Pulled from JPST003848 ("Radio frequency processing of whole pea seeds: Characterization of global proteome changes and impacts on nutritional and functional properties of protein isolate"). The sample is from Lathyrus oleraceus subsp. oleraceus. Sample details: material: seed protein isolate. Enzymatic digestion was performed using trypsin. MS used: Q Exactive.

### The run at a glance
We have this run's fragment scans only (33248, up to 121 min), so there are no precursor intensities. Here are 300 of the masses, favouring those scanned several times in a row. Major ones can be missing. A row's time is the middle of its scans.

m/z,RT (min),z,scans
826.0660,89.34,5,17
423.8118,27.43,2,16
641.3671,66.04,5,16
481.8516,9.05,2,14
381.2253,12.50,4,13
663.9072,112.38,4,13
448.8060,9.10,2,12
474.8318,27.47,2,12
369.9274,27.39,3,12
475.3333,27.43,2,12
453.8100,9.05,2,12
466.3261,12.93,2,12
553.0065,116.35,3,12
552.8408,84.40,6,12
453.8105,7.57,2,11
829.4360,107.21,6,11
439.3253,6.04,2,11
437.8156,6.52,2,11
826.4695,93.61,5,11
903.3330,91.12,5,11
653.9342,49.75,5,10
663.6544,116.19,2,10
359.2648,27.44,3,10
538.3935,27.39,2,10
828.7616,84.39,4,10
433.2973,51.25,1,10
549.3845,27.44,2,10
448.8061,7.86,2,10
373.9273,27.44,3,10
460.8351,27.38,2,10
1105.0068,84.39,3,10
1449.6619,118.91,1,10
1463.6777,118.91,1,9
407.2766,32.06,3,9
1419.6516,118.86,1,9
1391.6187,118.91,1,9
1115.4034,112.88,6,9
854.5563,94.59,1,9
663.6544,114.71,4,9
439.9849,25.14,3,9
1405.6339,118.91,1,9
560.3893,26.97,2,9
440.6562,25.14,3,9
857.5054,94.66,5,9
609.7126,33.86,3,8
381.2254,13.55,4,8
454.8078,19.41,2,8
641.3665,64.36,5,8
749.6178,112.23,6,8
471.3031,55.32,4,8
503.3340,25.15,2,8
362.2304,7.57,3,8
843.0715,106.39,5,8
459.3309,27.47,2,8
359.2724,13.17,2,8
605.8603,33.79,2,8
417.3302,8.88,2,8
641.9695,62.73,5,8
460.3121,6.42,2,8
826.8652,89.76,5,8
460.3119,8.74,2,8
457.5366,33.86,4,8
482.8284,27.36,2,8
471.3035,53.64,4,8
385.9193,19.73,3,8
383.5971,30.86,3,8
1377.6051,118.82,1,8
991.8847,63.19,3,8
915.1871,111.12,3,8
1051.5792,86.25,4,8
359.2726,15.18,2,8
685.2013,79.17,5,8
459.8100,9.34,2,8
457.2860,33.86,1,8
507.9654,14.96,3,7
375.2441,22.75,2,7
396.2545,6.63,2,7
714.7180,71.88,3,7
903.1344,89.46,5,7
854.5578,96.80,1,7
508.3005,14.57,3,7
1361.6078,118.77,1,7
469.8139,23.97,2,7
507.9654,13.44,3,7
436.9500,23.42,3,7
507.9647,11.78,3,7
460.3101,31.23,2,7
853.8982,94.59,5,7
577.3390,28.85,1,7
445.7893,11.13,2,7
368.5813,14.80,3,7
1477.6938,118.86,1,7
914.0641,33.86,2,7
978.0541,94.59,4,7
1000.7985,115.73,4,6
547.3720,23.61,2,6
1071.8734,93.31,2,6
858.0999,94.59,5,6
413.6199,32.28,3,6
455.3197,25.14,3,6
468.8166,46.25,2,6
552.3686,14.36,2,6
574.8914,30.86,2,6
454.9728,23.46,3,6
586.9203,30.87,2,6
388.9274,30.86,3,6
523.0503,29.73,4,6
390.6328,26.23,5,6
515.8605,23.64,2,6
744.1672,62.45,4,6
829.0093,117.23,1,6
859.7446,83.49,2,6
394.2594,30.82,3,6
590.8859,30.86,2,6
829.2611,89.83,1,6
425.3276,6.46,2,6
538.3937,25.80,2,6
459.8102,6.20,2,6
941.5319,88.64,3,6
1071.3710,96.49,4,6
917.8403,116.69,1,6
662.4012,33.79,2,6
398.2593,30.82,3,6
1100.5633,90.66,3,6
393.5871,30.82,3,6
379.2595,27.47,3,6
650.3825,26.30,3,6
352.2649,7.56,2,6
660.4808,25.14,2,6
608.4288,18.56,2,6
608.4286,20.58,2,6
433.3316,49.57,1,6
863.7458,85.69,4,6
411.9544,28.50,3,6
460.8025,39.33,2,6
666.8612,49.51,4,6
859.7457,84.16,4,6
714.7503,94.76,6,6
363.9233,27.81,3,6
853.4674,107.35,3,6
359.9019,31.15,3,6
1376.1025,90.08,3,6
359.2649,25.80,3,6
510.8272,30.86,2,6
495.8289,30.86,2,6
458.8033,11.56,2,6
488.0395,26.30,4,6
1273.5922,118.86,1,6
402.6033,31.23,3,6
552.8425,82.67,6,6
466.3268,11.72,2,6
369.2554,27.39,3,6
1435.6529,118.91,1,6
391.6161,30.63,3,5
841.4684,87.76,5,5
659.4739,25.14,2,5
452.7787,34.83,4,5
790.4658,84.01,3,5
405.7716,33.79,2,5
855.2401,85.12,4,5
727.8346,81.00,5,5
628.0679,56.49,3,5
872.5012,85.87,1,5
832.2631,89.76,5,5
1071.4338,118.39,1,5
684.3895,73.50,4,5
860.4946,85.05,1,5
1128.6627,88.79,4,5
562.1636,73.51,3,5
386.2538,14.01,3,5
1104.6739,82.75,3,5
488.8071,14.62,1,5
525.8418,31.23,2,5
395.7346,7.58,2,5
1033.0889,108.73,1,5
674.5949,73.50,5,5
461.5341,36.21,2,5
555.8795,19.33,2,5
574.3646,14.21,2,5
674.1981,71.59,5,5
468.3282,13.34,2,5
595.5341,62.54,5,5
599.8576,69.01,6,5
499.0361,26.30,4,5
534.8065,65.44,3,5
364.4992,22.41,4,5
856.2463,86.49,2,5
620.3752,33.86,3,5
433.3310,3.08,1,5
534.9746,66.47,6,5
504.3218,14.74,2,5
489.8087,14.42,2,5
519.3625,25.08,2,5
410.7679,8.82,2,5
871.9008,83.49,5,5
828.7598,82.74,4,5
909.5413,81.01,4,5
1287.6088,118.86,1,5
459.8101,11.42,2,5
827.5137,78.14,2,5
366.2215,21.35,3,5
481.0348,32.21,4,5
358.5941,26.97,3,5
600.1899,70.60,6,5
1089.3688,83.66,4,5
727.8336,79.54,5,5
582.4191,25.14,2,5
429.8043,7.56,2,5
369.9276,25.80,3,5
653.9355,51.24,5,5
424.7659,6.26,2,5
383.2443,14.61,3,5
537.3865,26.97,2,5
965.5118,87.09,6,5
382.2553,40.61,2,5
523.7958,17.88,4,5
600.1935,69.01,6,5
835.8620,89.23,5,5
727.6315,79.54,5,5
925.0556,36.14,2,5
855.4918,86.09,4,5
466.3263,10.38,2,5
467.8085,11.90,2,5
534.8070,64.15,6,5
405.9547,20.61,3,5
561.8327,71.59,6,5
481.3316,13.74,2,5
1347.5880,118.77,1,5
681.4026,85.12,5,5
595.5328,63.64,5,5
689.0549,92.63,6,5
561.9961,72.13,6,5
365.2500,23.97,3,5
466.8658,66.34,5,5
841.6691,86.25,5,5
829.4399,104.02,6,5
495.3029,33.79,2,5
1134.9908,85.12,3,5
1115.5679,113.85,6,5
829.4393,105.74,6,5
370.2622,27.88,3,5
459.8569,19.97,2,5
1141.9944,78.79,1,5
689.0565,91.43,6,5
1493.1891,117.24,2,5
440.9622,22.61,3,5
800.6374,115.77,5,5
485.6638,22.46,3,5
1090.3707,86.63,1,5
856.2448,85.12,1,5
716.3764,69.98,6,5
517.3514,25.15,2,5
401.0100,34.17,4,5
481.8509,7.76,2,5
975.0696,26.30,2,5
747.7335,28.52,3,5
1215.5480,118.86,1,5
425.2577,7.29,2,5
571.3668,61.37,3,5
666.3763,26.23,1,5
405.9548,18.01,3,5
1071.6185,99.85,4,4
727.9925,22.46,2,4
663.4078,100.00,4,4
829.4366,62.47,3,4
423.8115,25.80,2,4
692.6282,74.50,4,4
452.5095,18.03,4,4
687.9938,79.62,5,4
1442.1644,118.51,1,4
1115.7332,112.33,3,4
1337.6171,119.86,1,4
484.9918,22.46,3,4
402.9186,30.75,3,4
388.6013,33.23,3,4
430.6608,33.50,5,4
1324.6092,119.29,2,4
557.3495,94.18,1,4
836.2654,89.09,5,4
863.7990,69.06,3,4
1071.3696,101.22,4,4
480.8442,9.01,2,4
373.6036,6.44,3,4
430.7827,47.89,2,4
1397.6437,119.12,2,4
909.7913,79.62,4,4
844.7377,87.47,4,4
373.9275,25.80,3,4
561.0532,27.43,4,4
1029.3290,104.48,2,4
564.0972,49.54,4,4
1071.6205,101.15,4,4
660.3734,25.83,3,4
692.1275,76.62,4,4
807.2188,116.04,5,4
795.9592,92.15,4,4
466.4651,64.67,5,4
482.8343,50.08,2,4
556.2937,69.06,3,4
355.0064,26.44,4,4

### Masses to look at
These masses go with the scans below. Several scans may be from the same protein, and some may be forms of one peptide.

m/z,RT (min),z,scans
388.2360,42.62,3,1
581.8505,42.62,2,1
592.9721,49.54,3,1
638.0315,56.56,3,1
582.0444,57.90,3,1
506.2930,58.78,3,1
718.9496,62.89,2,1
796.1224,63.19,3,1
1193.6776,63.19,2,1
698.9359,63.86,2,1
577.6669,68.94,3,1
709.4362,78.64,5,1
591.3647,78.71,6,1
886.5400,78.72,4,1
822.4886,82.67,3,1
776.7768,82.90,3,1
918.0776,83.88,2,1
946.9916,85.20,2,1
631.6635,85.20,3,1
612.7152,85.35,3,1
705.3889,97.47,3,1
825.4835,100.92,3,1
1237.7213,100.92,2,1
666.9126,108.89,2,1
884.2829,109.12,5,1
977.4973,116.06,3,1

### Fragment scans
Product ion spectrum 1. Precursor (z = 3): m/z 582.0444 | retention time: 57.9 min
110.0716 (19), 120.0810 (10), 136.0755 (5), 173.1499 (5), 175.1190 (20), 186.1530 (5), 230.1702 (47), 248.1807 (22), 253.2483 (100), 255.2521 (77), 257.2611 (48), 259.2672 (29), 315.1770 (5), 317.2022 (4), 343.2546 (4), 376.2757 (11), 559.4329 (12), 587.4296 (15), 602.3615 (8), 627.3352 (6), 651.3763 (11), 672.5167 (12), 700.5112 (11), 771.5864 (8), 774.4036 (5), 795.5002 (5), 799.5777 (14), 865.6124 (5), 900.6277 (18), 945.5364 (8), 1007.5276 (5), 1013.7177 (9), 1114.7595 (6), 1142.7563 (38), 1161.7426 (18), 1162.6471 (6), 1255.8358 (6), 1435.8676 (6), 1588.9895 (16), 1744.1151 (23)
Rank 1: [TMT6plex]-K[TMT6plex]IVTLEILSNR (very strong)
Protein: Cytochrome P450 82A1 (CYP82A1, Q43068)
Identified fragments:
ion	m/z
y1	175.1190
y5	602.3615
y8	945.5364
b1	587.4296
b2	700.5112
b3	799.5777
b4	900.6277
b5	1013.7177
b6	1142.7563
b7	1255.8358
a1	559.4329
a2	672.5167
a3	771.5864
a6	1114.7595
p	1744.1151
cleaved tag	230.1702

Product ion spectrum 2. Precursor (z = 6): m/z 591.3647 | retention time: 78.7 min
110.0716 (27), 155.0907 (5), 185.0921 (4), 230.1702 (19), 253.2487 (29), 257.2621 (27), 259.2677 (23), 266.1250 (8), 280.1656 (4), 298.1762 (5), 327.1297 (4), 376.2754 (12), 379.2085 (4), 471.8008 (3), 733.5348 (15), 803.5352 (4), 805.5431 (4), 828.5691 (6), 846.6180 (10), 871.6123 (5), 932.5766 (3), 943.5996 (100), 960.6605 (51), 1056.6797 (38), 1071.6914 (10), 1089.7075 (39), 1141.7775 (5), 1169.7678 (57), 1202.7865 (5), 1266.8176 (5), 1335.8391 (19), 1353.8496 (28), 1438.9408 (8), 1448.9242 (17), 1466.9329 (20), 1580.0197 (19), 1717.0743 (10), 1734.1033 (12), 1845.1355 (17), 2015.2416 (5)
Rank 1: [TMT6plex]-K[TMT6plex]LQDILPSIIHQLGPDNLENLK[TMT6plex]K[TMT6plex] (very strong)
Protein: Nascent polypeptide-associated complex subunit beta (KIW84_074232, A0A9D4ZXR2)
Identified fragments:
ion	m/z
y1	376.2754
y2	733.5348
y3	846.6180
y4	960.6605
y5	1089.7075
y6	1202.7865
b3	828.5691
b4	943.5996
b5	1056.6797
b6	1169.7678
b7	1266.8176
b8	1353.8496
b9	1466.9329
b10	1580.0197
b11	1717.0743
b12	1845.1355
b14	2015.2416
y5-H2O	1071.6914
b8-H2O	1335.8391
b9-H2O	1448.9242
a6	1141.7775
a9	1438.9408
int(PS)	185.0921
int(HQ)	266.1250
int(LPS-H2O)	280.1656
int(LPS)	298.1762
int(PDN)	327.1297
int(IHQ)	379.2085
imm H	110.0716
cleaved tag	230.1702

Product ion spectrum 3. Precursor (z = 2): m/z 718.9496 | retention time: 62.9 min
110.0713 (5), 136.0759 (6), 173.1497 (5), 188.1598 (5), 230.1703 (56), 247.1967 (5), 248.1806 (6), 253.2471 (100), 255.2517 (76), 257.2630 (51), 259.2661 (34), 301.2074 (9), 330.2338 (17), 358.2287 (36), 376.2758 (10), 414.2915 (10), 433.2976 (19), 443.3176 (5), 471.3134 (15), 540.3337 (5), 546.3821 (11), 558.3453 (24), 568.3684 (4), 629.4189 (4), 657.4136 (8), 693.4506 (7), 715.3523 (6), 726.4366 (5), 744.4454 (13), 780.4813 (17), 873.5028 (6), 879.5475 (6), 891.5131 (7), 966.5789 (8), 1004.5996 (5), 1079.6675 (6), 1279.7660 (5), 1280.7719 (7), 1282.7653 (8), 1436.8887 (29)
Rank 1: [TMT6plex]-QLSVSFLGK[TMT6plex] (very strong)
Protein: PPPDE domain-containing protein (KIW84_034560, A0A9D5B4J1)
Identified fragments:
ion	m/z
y1	376.2758
y2	433.2976
y3	546.3821
y4	693.4506
y5	780.4813
y6	879.5475
y7	966.5789
y8	1079.6675
y8^2+	540.3337
b1	358.2287
b2	471.3134
b3	558.3453
b4	657.4136
b5	744.4454
b6	891.5131
b7	1004.5996
b5-H2O	726.4366
b6-H2O	873.5028
a1	330.2338
a2	443.3176
a4	629.4189
p	1436.8887
cleaved tag	230.1703

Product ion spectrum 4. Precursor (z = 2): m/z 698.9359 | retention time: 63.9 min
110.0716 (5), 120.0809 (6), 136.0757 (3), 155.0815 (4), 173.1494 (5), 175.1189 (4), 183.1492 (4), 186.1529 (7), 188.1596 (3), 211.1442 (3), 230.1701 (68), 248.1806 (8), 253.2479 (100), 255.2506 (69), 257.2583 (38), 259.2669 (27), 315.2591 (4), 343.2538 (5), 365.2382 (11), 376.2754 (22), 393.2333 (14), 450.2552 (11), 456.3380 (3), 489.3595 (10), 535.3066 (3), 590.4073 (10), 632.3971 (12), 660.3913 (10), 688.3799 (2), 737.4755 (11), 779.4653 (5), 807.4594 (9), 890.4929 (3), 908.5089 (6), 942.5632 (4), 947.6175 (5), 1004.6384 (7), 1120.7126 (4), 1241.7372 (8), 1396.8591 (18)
Rank 1: [TMT6plex]-YGPIFTIK[TMT6plex] (very strong)
Protein: Cytochrome P450 82A1 (CYP82A1, Q43068)
Identified fragments:
ion	m/z
y1	376.2754
y2	489.3595
y3	590.4073
y4	737.4755
y6	947.6175
y7	1004.6384
b1	393.2333
b2	450.2552
b4	660.3913
b5	807.4594
b6	908.5089
b6-H2O	890.4929
a1	365.2382
a4	632.3971
a5	779.4653
p	1396.8591
imm F	120.0809
imm Y	136.0757
cleaved tag	230.1701

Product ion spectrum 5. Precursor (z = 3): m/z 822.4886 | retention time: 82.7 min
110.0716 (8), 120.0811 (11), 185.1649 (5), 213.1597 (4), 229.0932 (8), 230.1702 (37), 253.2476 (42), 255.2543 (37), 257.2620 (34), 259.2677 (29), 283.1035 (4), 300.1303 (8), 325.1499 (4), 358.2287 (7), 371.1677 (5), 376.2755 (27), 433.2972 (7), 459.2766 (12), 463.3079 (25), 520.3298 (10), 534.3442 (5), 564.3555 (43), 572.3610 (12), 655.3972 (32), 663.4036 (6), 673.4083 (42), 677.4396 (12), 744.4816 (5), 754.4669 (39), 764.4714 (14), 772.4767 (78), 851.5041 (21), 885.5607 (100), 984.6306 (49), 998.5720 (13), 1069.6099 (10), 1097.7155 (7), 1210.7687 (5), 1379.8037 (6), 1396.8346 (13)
Rank 1: [TMT6plex]-QTITVLVLNNAAFSSITSK[TMT6plex] (very strong)
Protein: Fasciclin-like arabinogalactan protein 10 (KIW84_033783, A0A9D4XWT6)
Identified fragments:
ion	m/z
y1	376.2755
y2	463.3079
y3	564.3555
y4	677.4396
y5	764.4714
y6	851.5041
y7	998.5720
y8	1069.6099
b1	358.2287
b2	459.2766
b3	572.3610
b4	673.4083
b5	772.4767
b6	885.5607
b7	984.6306
b8	1097.7155
b11	1396.8346
b4-H2O	655.3972
b5-H2O	754.4669
b11-NH3	1379.8037
a5	744.4816
int(VL-CO)	185.1649
int(VL)	213.1597
int(NN)	229.0932
int(NNA)	300.1303
int(NNAA)	371.1677
imm F	120.0811
cleaved tag	230.1702

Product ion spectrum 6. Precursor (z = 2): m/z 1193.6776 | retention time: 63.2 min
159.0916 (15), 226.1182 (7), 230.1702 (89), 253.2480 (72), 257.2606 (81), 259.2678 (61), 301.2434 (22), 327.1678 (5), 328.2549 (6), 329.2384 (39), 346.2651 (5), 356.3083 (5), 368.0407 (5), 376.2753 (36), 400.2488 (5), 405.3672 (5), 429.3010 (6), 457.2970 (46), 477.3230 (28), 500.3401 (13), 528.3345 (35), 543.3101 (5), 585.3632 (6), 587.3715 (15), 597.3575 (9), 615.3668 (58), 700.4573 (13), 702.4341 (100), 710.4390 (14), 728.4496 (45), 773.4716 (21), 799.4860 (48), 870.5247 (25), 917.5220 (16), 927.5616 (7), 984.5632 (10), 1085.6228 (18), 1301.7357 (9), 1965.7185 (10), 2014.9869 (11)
Rank 1: [TMT6plex]-VQASIAANTWVVSGAPQTK[TMT6plex] (very strong)
Protein: Nascent polypeptide-associated complex subunit beta (KIW84_074232, A0A9D4ZXR2)
Identified fragments:
ion	m/z
y1	376.2753
y2	477.3230
y4	702.4341
y5	773.4716
y7	917.5220
y10	1301.7357
b1	329.2384
b2	457.2970
b3	528.3345
b4	615.3668
b5	728.4496
b6	799.4860
b7	870.5247
b8	984.5632
b9	1085.6228
y3-H2O	587.3715
b4-H2O	597.3575
b5-H2O	710.4390
a1	301.2434
a2	429.3010
a3	500.3401
a5	700.4573
int(PQ)	226.1182
int(PQT)	327.1678
imm W	159.0916
cleaved tag	230.1702

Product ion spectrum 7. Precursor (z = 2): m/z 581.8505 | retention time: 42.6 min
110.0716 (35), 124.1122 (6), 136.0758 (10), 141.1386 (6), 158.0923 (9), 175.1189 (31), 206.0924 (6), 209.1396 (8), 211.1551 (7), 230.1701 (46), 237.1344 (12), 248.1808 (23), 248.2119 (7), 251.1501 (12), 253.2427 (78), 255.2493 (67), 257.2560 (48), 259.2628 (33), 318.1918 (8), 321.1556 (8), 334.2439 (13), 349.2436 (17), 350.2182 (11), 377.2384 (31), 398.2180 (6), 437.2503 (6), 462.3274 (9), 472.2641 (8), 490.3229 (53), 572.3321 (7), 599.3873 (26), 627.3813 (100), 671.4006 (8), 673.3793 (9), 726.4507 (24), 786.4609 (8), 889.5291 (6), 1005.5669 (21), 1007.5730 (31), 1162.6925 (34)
Rank 1: [TMT6plex]-FLHVVYR (very strong)
Protein: lactoylglutathione lyase (KIW84_040171, A0A9D5AMM0)
Identified fragments:
ion	m/z
y1	175.1189
y3	437.2503
y5	673.3793
y6	786.4609
b1	377.2384
b2	490.3229
b3	627.3813
b4	726.4507
y1-NH3	158.0923
y2-NH3	321.1556
a1	349.2436
a2	462.3274
a3	599.3873
p	1162.6925
int(HV-CO)	209.1396
int(HV)	237.1344
int(LH)	251.1501
int(LHV)	350.2182
imm H	110.0716
imm Y	136.0758
cleaved tag	230.1701

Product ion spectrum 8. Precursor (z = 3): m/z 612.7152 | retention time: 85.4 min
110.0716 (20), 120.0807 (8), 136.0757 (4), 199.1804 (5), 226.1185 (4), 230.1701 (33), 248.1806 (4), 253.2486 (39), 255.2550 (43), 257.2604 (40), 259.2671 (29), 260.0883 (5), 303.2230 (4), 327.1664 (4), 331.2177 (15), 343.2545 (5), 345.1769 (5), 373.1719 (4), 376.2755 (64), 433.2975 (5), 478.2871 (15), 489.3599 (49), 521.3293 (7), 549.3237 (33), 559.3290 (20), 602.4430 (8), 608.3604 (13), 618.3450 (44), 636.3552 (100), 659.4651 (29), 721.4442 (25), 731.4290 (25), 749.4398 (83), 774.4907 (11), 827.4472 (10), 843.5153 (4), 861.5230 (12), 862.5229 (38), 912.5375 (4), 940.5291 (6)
Rank 1: [TMT6plex]-TFASLILSN[Deamidated]GLIK[TMT6plex] (very strong)
Protein: Fasciclin-like arabinogalactan protein 10 (KIW84_033783, A0A9D4XWT6)
Identified fragments:
ion	m/z
y1	376.2755
y2	489.3599
y3	602.4430
y4	659.4651
y5	774.4907
y6	861.5230
b1	331.2177
b2	478.2871
b3	549.3237
b4	636.3552
b5	749.4398
b6	862.5229
y6-H2O	843.5153
b4-H2O	618.3450
b5-H2O	731.4290
a1	303.2230
a3	521.3293
a4	608.3604
a5	721.4442
int(SN[Deamidated]G)	260.0883
int(LSN[Deamidated]G)	373.1719
imm F	120.0807
cleaved tag	230.1701

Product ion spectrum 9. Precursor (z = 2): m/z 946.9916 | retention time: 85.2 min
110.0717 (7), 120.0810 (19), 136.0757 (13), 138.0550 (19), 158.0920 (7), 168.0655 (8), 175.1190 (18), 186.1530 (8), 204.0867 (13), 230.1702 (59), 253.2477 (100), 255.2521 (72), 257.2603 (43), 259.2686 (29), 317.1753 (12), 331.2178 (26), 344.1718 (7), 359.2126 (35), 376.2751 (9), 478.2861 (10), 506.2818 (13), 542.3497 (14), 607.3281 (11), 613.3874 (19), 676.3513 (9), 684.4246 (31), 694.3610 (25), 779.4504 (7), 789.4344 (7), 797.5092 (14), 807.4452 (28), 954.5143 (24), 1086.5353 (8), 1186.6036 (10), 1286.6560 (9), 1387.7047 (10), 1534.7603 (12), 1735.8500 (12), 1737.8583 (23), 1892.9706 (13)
Rank 1: [TMT6plex]-EFTSLFYSLQSWR (very strong)
Protein: EF-hand domain-containing protein (KIW84_063504, A0A9D4W9P4)
Identified fragments:
ion	m/z
y1	175.1190
y8	1086.5353
y10	1286.6560
y11	1387.7047
y12	1534.7603
b1	359.2126
b2	506.2818
b3	607.3281
b4	694.3610
b5	807.4452
b6	954.5143
y1-NH3	158.0920
y2-NH3	344.1718
b4-H2O	676.3513
b5-H2O	789.4344
b8-H2O	1186.6036
a1	331.2178
a2	478.2861
a5	779.4504
p	1892.9706
imm F	120.0810
imm Y	136.0757
cleaved tag	230.1702

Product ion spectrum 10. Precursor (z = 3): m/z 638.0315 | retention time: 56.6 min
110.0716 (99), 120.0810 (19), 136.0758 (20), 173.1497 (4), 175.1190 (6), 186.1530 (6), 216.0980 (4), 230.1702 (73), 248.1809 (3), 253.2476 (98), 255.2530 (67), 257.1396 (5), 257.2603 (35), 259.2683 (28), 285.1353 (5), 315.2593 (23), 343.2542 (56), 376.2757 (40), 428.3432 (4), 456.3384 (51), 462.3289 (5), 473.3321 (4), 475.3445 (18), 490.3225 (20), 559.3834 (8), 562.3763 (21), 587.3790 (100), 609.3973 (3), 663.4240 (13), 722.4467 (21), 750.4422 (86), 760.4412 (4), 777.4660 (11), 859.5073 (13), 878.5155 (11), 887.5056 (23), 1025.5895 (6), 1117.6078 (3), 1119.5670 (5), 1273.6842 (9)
Rank 1: [TMT6plex]-LLMYHFTNTSVK[TMT6plex] (very strong)
Protein: EF-hand domain-containing protein (KIW84_063504, A0A9D4W9P4)
Identified fragments:
ion	m/z
y1	376.2757
y2	475.3445
y3	562.3763
y4	663.4240
y5	777.4660
y6	878.5155
y7	1025.5895
b1	343.2542
b2	456.3384
b3	587.3790
b4	750.4422
b5	887.5056
y5-NH3	760.4412
b7-H2O	1117.6078
a1	315.2593
a2	428.3432
a3	559.3834
a4	722.4467
a5	859.5073
int(TN)	216.0980
int(HF-CO)	257.1396
int(HF)	285.1353
imm H	110.0716
imm F	120.0810
imm Y	136.0758
cleaved tag	230.1702

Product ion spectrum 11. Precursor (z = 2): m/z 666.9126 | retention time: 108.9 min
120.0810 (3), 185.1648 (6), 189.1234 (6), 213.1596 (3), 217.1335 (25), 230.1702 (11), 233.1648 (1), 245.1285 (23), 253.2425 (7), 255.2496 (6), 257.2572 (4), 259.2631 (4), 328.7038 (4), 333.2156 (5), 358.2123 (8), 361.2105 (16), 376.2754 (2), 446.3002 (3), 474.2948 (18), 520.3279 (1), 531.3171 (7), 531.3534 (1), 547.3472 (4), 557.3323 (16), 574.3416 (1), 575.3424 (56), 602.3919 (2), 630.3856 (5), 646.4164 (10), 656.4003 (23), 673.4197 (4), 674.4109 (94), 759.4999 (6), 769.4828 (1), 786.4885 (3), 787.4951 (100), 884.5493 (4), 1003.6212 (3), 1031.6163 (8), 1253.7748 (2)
Rank 1: [TMT6plex]-MLTVLPFLVA (very strong)
Protein: EF-hand domain-containing protein (KIW84_063504, A0A9D4W9P4)
Identified fragments:
ion	m/z
y2	189.1234
b1	361.2105
b2	474.2948
b3	575.3424
b4	674.4109
b5	787.4951
b6	884.5493
b7	1031.6163
b3-H2O	557.3323
b4-H2O	656.4003
b5-H2O	769.4828
a1	333.2156
a2	446.3002
a3	547.3472
a4	646.4164
a5	759.4999
a7	1003.6212
int(VL-CO)	185.1648
int(VL)	213.1596
int(PF-CO)	217.1335
int(PF)	245.1285
int(LPF)	358.2123
imm F	120.0810
cleaved tag	230.1702

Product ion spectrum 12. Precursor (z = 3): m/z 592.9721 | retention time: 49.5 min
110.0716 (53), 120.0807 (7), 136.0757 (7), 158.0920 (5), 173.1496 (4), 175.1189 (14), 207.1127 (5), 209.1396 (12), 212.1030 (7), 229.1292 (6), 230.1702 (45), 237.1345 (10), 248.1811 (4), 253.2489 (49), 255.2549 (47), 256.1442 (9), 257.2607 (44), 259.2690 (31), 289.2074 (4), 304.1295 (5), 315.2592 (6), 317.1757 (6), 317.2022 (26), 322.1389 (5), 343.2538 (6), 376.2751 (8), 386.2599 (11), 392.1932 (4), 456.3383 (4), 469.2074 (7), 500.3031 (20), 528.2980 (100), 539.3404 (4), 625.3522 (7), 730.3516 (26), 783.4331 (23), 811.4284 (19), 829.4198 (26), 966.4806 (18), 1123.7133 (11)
Rank 1: [TMT6plex]-SPNPWHVSFSYAR (very strong)
Protein: Fructose-bisphosphate aldolase 1, chloroplastic (Q01516)
Identified fragments:
ion	m/z
y1	175.1189
y6	730.3516
y7	829.4198
y8	966.4806
b1	317.2022
b3	528.2980
b4	625.3522
b5	811.4284
y1-NH3	158.0920
y2-NH3	229.1292
y3-NH3	392.1932
a1	289.2074
a2	386.2599
a3	500.3031
a5	783.4331
int(HV-CO)	209.1396
int(PN)	212.1030
int(HV)	237.1345
int(SFS-H2O)	304.1295
int(SFS)	322.1389
int(FSYA)	469.2074
imm H	110.0716
imm F	120.0807
imm Y	136.0757
cleaved tag	230.1702

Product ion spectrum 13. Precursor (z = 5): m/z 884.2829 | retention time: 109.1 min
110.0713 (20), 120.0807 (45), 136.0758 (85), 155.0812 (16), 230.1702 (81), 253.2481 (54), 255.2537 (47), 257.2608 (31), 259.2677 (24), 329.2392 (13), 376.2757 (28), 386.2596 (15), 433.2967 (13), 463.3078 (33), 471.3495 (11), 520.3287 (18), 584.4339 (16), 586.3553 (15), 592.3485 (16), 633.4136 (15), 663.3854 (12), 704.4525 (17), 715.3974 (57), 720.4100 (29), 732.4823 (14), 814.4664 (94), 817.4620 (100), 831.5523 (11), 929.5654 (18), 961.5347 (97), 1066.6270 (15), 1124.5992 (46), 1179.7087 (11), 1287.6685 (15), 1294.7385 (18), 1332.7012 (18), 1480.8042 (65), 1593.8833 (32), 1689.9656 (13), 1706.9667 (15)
Rank 1: [TMT6plex]-VWAEVFYYLAENNVQFEGILLK[TMT6plex]PSMVTPGAESK[TMT6plex] (strong)
Protein: Fructose-bisphosphate aldolase 1, chloroplastic (Q01516)
Identified fragments:
ion	m/z
y1	376.2757
y2	463.3078
y3	592.3485
y4	663.3854
y5	720.4100
y6	817.4620
y11	1332.7012
y12	1689.9656
b1	329.2392
b3	586.3553
b4	715.3974
b5	814.4664
b6	961.5347
b7	1124.5992
b8	1287.6685
int(PG)	155.0812
int(LK[TMT6plex])	471.3495
int(LLK[TMT6plex])	584.4339
imm F	120.0807
imm Y	136.0758
cleaved tag	230.1702

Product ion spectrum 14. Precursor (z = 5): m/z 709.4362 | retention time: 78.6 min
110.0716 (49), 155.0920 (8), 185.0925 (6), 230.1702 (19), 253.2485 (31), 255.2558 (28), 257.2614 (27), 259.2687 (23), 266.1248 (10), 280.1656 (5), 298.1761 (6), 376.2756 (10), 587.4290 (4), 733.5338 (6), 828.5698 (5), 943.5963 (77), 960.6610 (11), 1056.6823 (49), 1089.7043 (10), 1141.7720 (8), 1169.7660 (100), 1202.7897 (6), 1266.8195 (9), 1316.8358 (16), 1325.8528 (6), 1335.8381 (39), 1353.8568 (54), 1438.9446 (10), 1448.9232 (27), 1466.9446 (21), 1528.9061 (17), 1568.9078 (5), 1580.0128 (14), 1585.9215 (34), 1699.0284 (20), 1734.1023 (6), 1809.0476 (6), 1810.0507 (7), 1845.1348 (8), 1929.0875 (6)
The same neutral mass as scan 2, at another charge and at about the same time. Shared peaks include scan 2's b9, b10, b12, y1, y2, y4, y5 and y6.
Rank 1: [TMT6plex]-K[TMT6plex]LQDILPSIIHQLGPDNLENLK[TMT6plex]K[TMT6plex] (very strong)
Protein: Nascent polypeptide-associated complex subunit beta (KIW84_074232, A0A9D4ZXR2)
Identified fragments:
ion	m/z
y1	376.2756
y2	733.5338
y4	960.6610
y5	1089.7043
y6	1202.7897
y7	1316.8358
y9	1528.9061
y10	1585.9215
y11	1699.0284
b1	587.4290
b3	828.5698
b4	943.5963
b5	1056.6823
b6	1169.7660
b7	1266.8195
b8	1353.8568
b9	1466.9446
b10	1580.0128
b12	1845.1348
y10-NH3	1568.9078
y12-H2O	1809.0476
y12-NH3	1810.0507
b8-H2O	1335.8381
b9-H2O	1448.9232
a6	1141.7720
a8	1325.8528
a9	1438.9446
int(PS)	185.0925
int(HQ)	266.1248
int(LPS-H2O)	280.1656
int(LPS)	298.1761
imm H	110.0716
cleaved tag	230.1702

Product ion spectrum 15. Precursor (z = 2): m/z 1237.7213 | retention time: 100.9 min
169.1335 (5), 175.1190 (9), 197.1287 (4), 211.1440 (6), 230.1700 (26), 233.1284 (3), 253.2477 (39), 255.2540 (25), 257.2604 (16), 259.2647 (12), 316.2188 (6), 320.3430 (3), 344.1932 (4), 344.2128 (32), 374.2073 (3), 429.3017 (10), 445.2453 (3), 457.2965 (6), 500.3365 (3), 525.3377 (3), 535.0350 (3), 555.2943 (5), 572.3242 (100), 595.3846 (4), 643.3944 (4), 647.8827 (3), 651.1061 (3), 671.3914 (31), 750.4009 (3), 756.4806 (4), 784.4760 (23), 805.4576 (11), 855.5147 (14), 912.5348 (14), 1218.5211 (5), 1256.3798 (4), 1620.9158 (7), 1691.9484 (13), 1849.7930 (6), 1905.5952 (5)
Rank 1: [TMT6plex]-NIDVLAGPVVSLVYPLYASVR (strong)
Protein: HVA22-like protein (KIW84_041679, A0A9D4XC91)
Identified fragments:
ion	m/z
y1	175.1190
y7	805.4576
b1	344.2128
b2	457.2965
b3	572.3242
b4	671.3914
b5	784.4760
b6	855.5147
b7	912.5348
y3-NH3	344.1932
b3-NH3	555.2943
a1	316.2188
a2	429.3017
a4	643.3944
a5	756.4806
int(PV-CO)	169.1335
int(PV)	197.1287
int(PL)	211.1440
int(YPL)	374.2073
int(PLYA)	445.2453
int(PVVSLV)	595.3846
cleaved tag	230.1700

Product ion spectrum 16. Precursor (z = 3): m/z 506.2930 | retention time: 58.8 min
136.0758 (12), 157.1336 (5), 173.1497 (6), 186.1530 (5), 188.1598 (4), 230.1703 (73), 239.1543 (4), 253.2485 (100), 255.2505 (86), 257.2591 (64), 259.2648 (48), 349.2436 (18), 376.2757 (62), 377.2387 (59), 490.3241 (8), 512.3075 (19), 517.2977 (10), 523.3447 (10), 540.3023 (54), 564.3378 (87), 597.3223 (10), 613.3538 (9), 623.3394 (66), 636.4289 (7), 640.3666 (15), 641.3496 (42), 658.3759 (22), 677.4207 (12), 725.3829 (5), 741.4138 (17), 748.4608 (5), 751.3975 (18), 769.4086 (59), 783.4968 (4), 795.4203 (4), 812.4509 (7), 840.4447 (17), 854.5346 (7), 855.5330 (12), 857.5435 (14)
Rank 1: [TMT6plex]-FYTQALGMK[TMT6plex] (very strong)
Protein: lactoylglutathione lyase (KIW84_040171, A0A9D5AMM0)
Identified fragments:
ion	m/z
y1	376.2757
y3	564.3378
y4	677.4207
y5	748.4608
b1	377.2387
b2	540.3023
b3	641.3496
b4	769.4086
b5	840.4447
b3-H2O	623.3394
b4-H2O	751.3975
a1	349.2436
a2	512.3075
a3	613.3538
a4	741.4138
a5	812.4509
imm Y	136.0758
cleaved tag	230.1703

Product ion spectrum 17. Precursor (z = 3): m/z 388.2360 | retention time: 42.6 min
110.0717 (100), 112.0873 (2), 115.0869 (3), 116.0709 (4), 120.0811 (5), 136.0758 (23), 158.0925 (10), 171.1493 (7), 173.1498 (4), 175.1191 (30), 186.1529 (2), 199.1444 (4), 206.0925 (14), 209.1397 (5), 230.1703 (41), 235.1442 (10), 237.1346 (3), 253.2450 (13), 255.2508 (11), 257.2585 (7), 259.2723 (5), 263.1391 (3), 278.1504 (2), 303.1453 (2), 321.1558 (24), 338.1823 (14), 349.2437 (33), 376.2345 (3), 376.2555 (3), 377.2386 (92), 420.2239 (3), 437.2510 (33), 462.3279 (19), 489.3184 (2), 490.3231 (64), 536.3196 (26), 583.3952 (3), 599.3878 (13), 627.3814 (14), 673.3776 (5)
The same neutral mass as scan 7, at another charge and at about the same time. Recurring here: scan 7's b1, b2, b3, y1, y3 and y5.
Rank 1: [TMT6plex]-FLHVVYR (very strong)
Protein: lactoylglutathione lyase (KIW84_040171, A0A9D5AMM0)
Identified fragments:
ion	m/z
y1	175.1191
y2	338.1823
y3	437.2510
y4	536.3196
y5	673.3776
b1	377.2386
b2	490.3231
b3	627.3814
y1-NH3	158.0925
y2-NH3	321.1558
y3-NH3	420.2239
a1	349.2437
a2	462.3279
a3	599.3878
int(VV-CO)	171.1493
int(VV)	199.1444
int(HV-CO)	209.1397
int(VY-CO)	235.1442
int(HV)	237.1346
int(VY)	263.1391
imm H	110.0717
imm R-NH3	112.0873
imm F	120.0811
imm Y	136.0758
cleaved tag	230.1703

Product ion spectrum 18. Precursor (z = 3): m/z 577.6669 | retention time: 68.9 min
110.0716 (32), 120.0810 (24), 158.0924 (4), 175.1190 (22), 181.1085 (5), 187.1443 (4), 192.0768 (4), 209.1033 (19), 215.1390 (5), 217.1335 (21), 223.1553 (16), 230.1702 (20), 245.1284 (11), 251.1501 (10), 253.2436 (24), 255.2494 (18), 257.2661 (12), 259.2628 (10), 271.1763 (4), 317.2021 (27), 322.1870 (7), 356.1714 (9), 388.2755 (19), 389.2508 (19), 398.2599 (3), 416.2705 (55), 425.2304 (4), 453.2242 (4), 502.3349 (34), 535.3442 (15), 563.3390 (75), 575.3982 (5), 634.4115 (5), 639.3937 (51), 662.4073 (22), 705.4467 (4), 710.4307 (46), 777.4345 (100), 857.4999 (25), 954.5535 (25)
Rank 1: [TMT6plex]-SVFVDPFAHITLR (very strong)
Protein: lactoylglutathione lyase (KIW84_040171, A0A9D5AMM0)
Identified fragments:
ion	m/z
y1	175.1190
y3	389.2508
y4	502.3349
y5	639.3937
y6	710.4307
y7	857.4999
y8	954.5535
b1	317.2021
b2	416.2705
b3	563.3390
b4	662.4073
b5	777.4345
y1-NH3	158.0924
y2-NH3	271.1763
b2-H2O	398.2599
a2	388.2755
a3	535.3442
a4	634.4115
int(AH-CO)	181.1085
int(IT-CO)	187.1443
int(AH)	209.1033
int(IT)	215.1390
int(PF-CO)	217.1335
int(HI-CO)	223.1553
int(PF)	245.1284
int(HI)	251.1501
int(AHI)	322.1870
int(FAH)	356.1714
int(PFAH)	453.2242
imm H	110.0716
imm F	120.0810
cleaved tag	230.1702

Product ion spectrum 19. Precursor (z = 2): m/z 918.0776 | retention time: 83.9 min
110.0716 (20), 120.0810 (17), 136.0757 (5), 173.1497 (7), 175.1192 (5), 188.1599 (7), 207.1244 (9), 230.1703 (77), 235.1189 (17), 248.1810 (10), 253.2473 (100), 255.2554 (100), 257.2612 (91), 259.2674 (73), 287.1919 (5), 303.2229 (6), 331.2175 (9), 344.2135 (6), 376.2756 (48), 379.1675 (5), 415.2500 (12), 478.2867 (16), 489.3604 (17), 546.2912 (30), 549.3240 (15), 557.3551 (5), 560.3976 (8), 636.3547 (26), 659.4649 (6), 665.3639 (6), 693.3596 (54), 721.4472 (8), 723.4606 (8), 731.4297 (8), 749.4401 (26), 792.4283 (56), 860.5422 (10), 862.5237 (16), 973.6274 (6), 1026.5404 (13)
Compared with scan 8, the neutral mass is about 0.98 Da lighter. Shared peaks include scan 8's b2, b3, b4, b5, b6, y1, y2 and y4. Moved by the same mass: scan 8's y6 to 860.5422.
Rank 1: [TMT6plex]-TFASLILSNGLIK[TMT6plex] (very strong)
Protein: Fasciclin-like arabinogalactan protein 10 (KIW84_033783, A0A9D4XWT6)
Identified fragments:
ion	m/z
y1	376.2756
y2	489.3604
y4	659.4649
y6	860.5422
y7	973.6274
b1	331.2175
b2	478.2867
b3	549.3240
b4	636.3547
b5	749.4401
b6	862.5237
b5-H2O	731.4297
a1	303.2229
a5	721.4472
imm F	120.0810
cleaved tag	230.1703

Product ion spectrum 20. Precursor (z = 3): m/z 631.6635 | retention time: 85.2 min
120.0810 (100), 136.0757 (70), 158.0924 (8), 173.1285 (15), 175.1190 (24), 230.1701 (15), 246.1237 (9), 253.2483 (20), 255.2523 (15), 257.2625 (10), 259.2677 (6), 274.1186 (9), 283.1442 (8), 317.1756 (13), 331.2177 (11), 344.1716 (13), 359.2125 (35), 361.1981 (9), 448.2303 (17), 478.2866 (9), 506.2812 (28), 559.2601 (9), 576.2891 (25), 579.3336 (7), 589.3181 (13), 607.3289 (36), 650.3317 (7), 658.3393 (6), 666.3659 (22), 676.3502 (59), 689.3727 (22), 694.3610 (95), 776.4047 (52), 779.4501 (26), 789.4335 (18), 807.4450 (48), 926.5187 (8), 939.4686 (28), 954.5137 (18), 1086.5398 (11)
Same neutral mass as scan 9, at another charge and at about the same time. Recurring here: that scan's b1, b2, b3, b4, b5, b6, y1 and y8.
Rank 1: [TMT6plex]-EFTSLFYSLQSWR (very strong)
Protein: EF-hand domain-containing protein (KIW84_063504, A0A9D4W9P4)
Identified fragments:
ion	m/z
y1	175.1190
y2	361.1981
y3	448.2303
y4	576.2891
y5	689.3727
y6	776.4047
y7	939.4686
y8	1086.5398
b1	359.2125
b2	506.2812
b3	607.3289
b4	694.3610
b5	807.4450
b6	954.5137
y1-NH3	158.0924
y2-NH3	344.1716
y4-NH3	559.2601
b3-H2O	589.3181
b4-H2O	676.3502
b5-H2O	789.4335
a1	331.2177
a2	478.2866
a3	579.3336
a4	666.3659
a5	779.4501
a6	926.5187
int(SW-CO)	246.1237
int(SW)	274.1186
imm F	120.0810
imm Y	136.0757
cleaved tag	230.1701

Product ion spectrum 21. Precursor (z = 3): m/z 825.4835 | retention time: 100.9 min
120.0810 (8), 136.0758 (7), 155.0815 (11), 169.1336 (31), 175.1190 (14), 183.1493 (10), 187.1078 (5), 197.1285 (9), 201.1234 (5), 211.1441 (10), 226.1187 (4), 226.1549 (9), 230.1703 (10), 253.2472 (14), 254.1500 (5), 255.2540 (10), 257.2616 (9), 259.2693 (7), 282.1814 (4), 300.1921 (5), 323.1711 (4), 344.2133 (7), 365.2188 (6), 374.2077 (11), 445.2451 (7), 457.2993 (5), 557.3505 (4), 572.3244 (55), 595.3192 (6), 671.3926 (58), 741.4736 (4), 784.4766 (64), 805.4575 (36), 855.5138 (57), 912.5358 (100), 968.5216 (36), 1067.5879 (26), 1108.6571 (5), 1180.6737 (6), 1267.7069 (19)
Same neutral mass as scan 15, in a different charge state and at about the same time. Shared peaks include that scan's b2, b3, b4, b5, b6, b7, y1 and y7.
Rank 1: [TMT6plex]-NIDVLAGPVVSLVYPLYASVR (very strong)
Protein: HVA22-like protein (KIW84_041679, A0A9D4XC91)
Identified fragments:
ion	m/z
y1	175.1190
y5	595.3192
y7	805.4575
y8	968.5216
y9	1067.5879
y10	1180.6737
y11	1267.7069
b1	344.2133
b2	457.2993
b3	572.3244
b4	671.3926
b5	784.4766
b6	855.5138
b7	912.5358
b9	1108.6571
int(GP)	155.0815
int(PV-CO)	169.1336
int(PL-CO)	183.1493
int(VS)	187.1078
int(PV)	197.1285
int(SL)	201.1234
int(PL)	211.1441
int(AGP)	226.1187
int(GPV)	254.1500
int(VSL-H2O)	282.1814
int(VSL)	300.1921
int(YPL)	374.2077
int(PLYA)	445.2451
imm Y	136.0758
cleaved tag	230.1703

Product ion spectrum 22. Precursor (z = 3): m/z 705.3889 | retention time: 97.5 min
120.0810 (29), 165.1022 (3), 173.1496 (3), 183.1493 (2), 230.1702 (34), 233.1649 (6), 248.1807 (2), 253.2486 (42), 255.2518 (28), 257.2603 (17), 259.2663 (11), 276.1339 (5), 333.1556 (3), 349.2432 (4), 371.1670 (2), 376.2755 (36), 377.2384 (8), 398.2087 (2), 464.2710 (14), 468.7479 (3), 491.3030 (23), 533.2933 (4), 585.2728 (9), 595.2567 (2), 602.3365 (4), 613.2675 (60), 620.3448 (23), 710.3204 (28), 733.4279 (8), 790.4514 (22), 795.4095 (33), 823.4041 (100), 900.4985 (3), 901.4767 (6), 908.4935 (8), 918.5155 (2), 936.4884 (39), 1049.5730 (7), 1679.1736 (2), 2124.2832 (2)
Rank 1: [+229.1629]-FSC[+45.9877]PIILFQGLEDK[+229.1629] (strong)
Protein: Peptidase S9 prolyl oligopeptidase catalytic domain-containing protein (KIW84_054972, A0A9D4WX24)
Identified fragments:
ion	m/z
y1	376.2755
y2	491.3030
y3	620.3448
y4	733.4279
y5	790.4514
y6	918.5155
y7^2+	533.2933
b1	377.2384
b2	464.2710
b3	613.2675
b4	710.3204
b5	823.4041
b6	936.4884
b7	1049.5730
y3-H2O	602.3365
y6-H2O	900.4985
y6-NH3	901.4767
b3-H2O	595.2567
a1	349.2432
a3	585.2728
a5	795.4095
a6	908.4935
int(FQ)	276.1339
int(FQG)	333.1556
imm F	120.0810
cleaved tag	230.1702

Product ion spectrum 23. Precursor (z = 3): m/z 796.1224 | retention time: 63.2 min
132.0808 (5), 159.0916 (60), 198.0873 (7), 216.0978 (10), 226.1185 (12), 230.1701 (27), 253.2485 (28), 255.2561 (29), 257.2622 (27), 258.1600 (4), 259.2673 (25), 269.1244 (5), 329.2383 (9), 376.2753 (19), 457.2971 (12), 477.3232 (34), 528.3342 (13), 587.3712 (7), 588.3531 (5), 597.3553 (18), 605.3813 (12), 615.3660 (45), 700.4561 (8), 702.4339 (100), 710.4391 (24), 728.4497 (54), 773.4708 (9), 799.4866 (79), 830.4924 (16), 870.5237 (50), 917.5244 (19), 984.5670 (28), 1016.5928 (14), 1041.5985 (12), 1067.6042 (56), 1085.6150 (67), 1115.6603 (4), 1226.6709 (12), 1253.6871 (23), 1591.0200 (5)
The same neutral mass as scan 6, in a different charge state and at about the same time. Recurring here: scan 6's b7, b8, b9, y1, y2, y4, y5 and y7.
Rank 1: [TMT6plex]-VQASIAANTWVVSGAPQTK[TMT6plex] (very strong)
Protein: Nascent polypeptide-associated complex subunit beta (KIW84_074232, A0A9D4ZXR2)
Identified fragments:
ion	m/z
y1	376.2753
y2	477.3232
y3	605.3813
y4	702.4339
y5	773.4708
y6	830.4924
y7	917.5244
y8	1016.5928
y9	1115.6603
b1	329.2383
b2	457.2971
b3	528.3342
b4	615.3660
b5	728.4497
b6	799.4866
b7	870.5237
b8	984.5670
b9	1085.6150
y3-H2O	587.3712
y3-NH3	588.3531
b4-H2O	597.3553
b5-H2O	710.4391
b9-H2O	1067.6042
b10-H2O	1253.6871
a5	700.4561
int(NT-H2O)	198.0873
int(NT)	216.0978
int(PQ)	226.1185
imm W	159.0916
cleaved tag	230.1701

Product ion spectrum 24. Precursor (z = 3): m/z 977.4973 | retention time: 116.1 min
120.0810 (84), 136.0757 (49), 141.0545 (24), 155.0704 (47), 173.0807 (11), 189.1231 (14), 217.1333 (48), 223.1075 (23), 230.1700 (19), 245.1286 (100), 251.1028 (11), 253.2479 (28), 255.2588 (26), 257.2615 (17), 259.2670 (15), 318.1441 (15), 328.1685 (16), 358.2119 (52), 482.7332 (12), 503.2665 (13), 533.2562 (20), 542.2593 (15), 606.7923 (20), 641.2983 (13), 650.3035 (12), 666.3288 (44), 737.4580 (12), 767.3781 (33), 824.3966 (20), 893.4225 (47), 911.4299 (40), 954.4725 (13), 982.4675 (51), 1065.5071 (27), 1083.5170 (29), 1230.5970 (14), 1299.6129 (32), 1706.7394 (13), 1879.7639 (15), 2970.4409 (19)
Rank 1: [TMT6plex]-DTGYTGSATFSYEAFMLTVLPFLVA (strong)
Protein: EF-hand domain-containing protein (KIW84_063504, A0A9D4W9P4)
Identified fragments:
ion	m/z
y2	189.1231
b3	503.2665
b4	666.3288
b5	767.3781
b6	824.3966
b7	911.4299
b8	982.4675
b9	1083.5170
b7-H2O	893.4225
b9-H2O	1065.5071
b11-H2O	1299.6129
a8	954.4725
int(PF-CO)	217.1333
int(SY-CO)	223.1075
int(PF)	245.1286
int(SY)	251.1028
int(LPF)	358.2119
imm F	120.0810
imm Y	136.0757
cleaved tag	230.1700

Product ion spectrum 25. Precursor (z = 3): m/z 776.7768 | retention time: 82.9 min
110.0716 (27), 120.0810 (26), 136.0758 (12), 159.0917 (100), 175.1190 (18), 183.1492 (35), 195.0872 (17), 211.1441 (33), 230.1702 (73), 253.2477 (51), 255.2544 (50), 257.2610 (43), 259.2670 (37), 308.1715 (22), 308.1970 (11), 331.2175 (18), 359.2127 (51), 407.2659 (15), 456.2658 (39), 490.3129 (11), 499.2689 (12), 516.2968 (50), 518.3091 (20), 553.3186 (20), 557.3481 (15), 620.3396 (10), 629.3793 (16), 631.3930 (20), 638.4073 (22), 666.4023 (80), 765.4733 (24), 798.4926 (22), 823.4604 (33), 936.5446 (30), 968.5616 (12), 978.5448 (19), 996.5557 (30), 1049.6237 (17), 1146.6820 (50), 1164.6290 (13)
Rank 1: [TMT6plex]-EPPIVSGSWPLLGHLPLMR (very strong)
Protein: a variant or close relative of Cytochrome P450 82A1 (CYP82A1, Q43068)
Identified fragments:
ion	m/z
y1	175.1190
y4	516.2968
y5	629.3793
y7	823.4604
y8	936.5446
y9	1049.6237
y10	1146.6820
b1	359.2127
b2	456.2658
b3	553.3186
b4	666.4023
b5	765.4733
b8	996.5557
y4-NH3	499.2689
b8-H2O	978.5448
b9-H2O	1164.6290
a1	331.2175
a4	638.4073
a8	968.5616
int(PI-CO)	183.1492
int(GH)	195.0872
int(PI)	211.1441
int(LGH)	308.1715
int(PPI)	308.1970
int(PPIV)	407.2659
int(PLLGH)	518.3091
int(PLLGHL)	631.3930
imm H	110.0716
imm W	159.0917
cleaved tag	230.1702

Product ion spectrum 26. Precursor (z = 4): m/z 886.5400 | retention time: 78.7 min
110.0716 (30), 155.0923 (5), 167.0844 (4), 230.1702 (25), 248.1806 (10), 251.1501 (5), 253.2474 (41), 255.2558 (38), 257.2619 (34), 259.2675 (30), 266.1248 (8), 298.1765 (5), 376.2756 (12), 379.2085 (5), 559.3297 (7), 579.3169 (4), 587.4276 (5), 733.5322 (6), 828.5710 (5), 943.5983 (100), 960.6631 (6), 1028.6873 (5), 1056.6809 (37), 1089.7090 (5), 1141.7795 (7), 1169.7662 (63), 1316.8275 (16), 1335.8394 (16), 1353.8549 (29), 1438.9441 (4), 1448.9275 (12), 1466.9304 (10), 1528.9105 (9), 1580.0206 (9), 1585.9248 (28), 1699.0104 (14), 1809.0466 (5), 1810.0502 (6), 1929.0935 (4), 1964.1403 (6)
The same neutral mass as scan 2, at another charge and at about the same time. The peaks in common include that scan's b6, b8, b9, b10, y1, y2, y4 and y5.
Rank 1: [TMT6plex]-K[TMT6plex]LQDILPSIIHQLGPDNLENLK[TMT6plex]K[TMT6plex] (very strong)
Protein: Nascent polypeptide-associated complex subunit beta (KIW84_074232, A0A9D4ZXR2)
Identified fragments:
ion	m/z
y1	376.2756
y2	733.5322
y4	960.6631
y5	1089.7090
y7	1316.8275
y9	1528.9105
y10	1585.9248
y11	1699.0104
y13	1964.1403
b1	587.4276
b3	828.5710
b4	943.5983
b5	1056.6809
b6	1169.7662
b8	1353.8549
b9	1466.9304
b10	1580.0206
y12-H2O	1809.0466
y12-NH3	1810.0502
b8-H2O	1335.8394
b9-H2O	1448.9275
a5	1028.6873
a9	1438.9441
int(IH)	251.1501
int(HQ)	266.1248
int(LPS)	298.1765
int(IHQ)	379.2085
imm H	110.0716
cleaved tag	230.1702

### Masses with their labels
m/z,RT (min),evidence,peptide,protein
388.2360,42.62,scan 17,[TMT6plex]-FLHVVYR,lactoylglutathione lyase (A0A9D5AMM0)
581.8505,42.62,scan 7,[TMT6plex]-FLHVVYR,lactoylglutathione lyase (A0A9D5AMM0)
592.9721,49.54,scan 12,[TMT6plex]-SPNPWHVSFSYAR,"Fructose-bisphosphate aldolase 1, chloroplastic (Q01516)"
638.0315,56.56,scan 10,[TMT6plex]-LLMYHFTNTSVK[TMT6plex],EF-hand domain-containing protein (A0A9D4W9P4)
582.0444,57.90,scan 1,[TMT6plex]-K[TMT6plex]IVTLEILSNR,CYP82A1
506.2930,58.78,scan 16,[TMT6plex]-FYTQALGMK[TMT6plex],lactoylglutathione lyase (A0A9D5AMM0)
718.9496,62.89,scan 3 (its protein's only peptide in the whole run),[TMT6plex]-QLSVSFLGK[TMT6plex],PPPDE domain-containing protein (A0A9D5B4J1) (rests on one peptide)
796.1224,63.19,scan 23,[TMT6plex]-VQASIAANTWVVSGAPQTK[TMT6plex],Nascent polypeptide-associated complex subunit beta (A0A9D4ZXR2)
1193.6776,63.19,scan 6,[TMT6plex]-VQASIAANTWVVSGAPQTK[TMT6plex],Nascent polypeptide-associated complex subunit beta (A0A9D4ZXR2)
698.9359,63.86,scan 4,[TMT6plex]-YGPIFTIK[TMT6plex],CYP82A1
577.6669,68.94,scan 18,[TMT6plex]-SVFVDPFAHITLR,lactoylglutathione lyase (A0A9D5AMM0)
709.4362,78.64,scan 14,[TMT6plex]-K[TMT6plex]LQDILPSIIHQLGPDNLENLK[TMT6plex]K[TMT6plex],Nascent polypeptide-associated complex subunit beta (A0A9D4ZXR2)
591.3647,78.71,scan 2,[TMT6plex]-K[TMT6plex]LQDILPSIIHQLGPDNLENLK[TMT6plex]K[TMT6plex],Nascent polypeptide-associated complex subunit beta (A0A9D4ZXR2)
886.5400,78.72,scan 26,[TMT6plex]-K[TMT6plex]LQDILPSIIHQLGPDNLENLK[TMT6plex]K[TMT6plex],Nascent polypeptide-associated complex subunit beta (A0A9D4ZXR2)
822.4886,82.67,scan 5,[TMT6plex]-QTITVLVLNNAAFSSITSK[TMT6plex],Fasciclin-like arabinogalactan protein 10 (A0A9D4XWT6)
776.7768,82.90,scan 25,[TMT6plex]-EPPIVSGSWPLLGHLPLMR,a variant or close relative of CYP82A1
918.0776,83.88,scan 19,[TMT6plex]-TFASLILSNGLIK[TMT6plex],Fasciclin-like arabinogalactan protein 10 (A0A9D4XWT6)
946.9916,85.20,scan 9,[TMT6plex]-EFTSLFYSLQSWR,EF-hand domain-containing protein (A0A9D4W9P4)
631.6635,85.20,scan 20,[TMT6plex]-EFTSLFYSLQSWR,EF-hand domain-containing protein (A0A9D4W9P4)
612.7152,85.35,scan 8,[TMT6plex]-TFASLILSN[Deamidated]GLIK[TMT6plex],Fasciclin-like arabinogalactan protein 10 (A0A9D4XWT6)
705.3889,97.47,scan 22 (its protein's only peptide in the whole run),[+229.1629]-FSC[+45.9877]PIILFQGLEDK[+229.1629],Peptidase S9 prolyl oligopeptidase catalytic domain-containing protein (A0A9D4WX24) (rests on one peptide)
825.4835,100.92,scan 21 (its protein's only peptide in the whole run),[TMT6plex]-NIDVLAGPVVSLVYPLYASVR,HVA22-like protein (A0A9D4XC91) (rests on one peptide)
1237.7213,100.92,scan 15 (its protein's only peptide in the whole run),[TMT6plex]-NIDVLAGPVVSLVYPLYASVR,HVA22-like protein (A0A9D4XC91) (rests on one peptide)
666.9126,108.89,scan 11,[TMT6plex]-MLTVLPFLVA,EF-hand domain-containing protein (A0A9D4W9P4)
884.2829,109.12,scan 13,[TMT6plex]-VWAEVFYYLAENNVQFEGILLK[TMT6plex]PSMVTPGAESK[TMT6plex],"Fructose-bisphosphate aldolase 1, chloroplastic (Q01516)"
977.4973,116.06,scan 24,[TMT6plex]-DTGYTGSATFSYEAFMLTVLPFLVA,EF-hand domain-containing protein (A0A9D4W9P4)

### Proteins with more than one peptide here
- Scans 1, 4 and 25: 3 peptides of Cytochrome P450 82A1 (CYP82A1, Q43068) or of its close relatives.
- Scans 2, 6, 14, 23 and 26: 2 peptides of Nascent polypeptide-associated complex subunit beta (KIW84_074232, A0A9D4ZXR2). These scans cover residues 99-140 of its 187 residues.
- Scans 5, 8 and 19: 2 peptides of Fasciclin-like arabinogalactan protein 10 (KIW84_033783, A0A9D4XWT6). These scans cover residues 56-74 and 198-210 of its 424 residues.
- Scans 7, 16, 17 and 18: 3 peptides of lactoylglutathione lyase (KIW84_040171, A0A9D5AMM0). These scans cover residues 17-23, 33-41 and 141-153 of its 282 residues.
- Scans 9, 10, 11, 20 and 24: 4 peptides of EF-hand domain-containing protein (KIW84_063504, A0A9D4W9P4). These scans cover residues 182-193, 199-211 and 286-310 of its 310 residues.
- Scans 12 and 13: 2 peptides of Fructose-bisphosphate aldolase 1, chloroplastic (Q01516). These scans cover residues 204-236 and 285-297 of its 356 residues.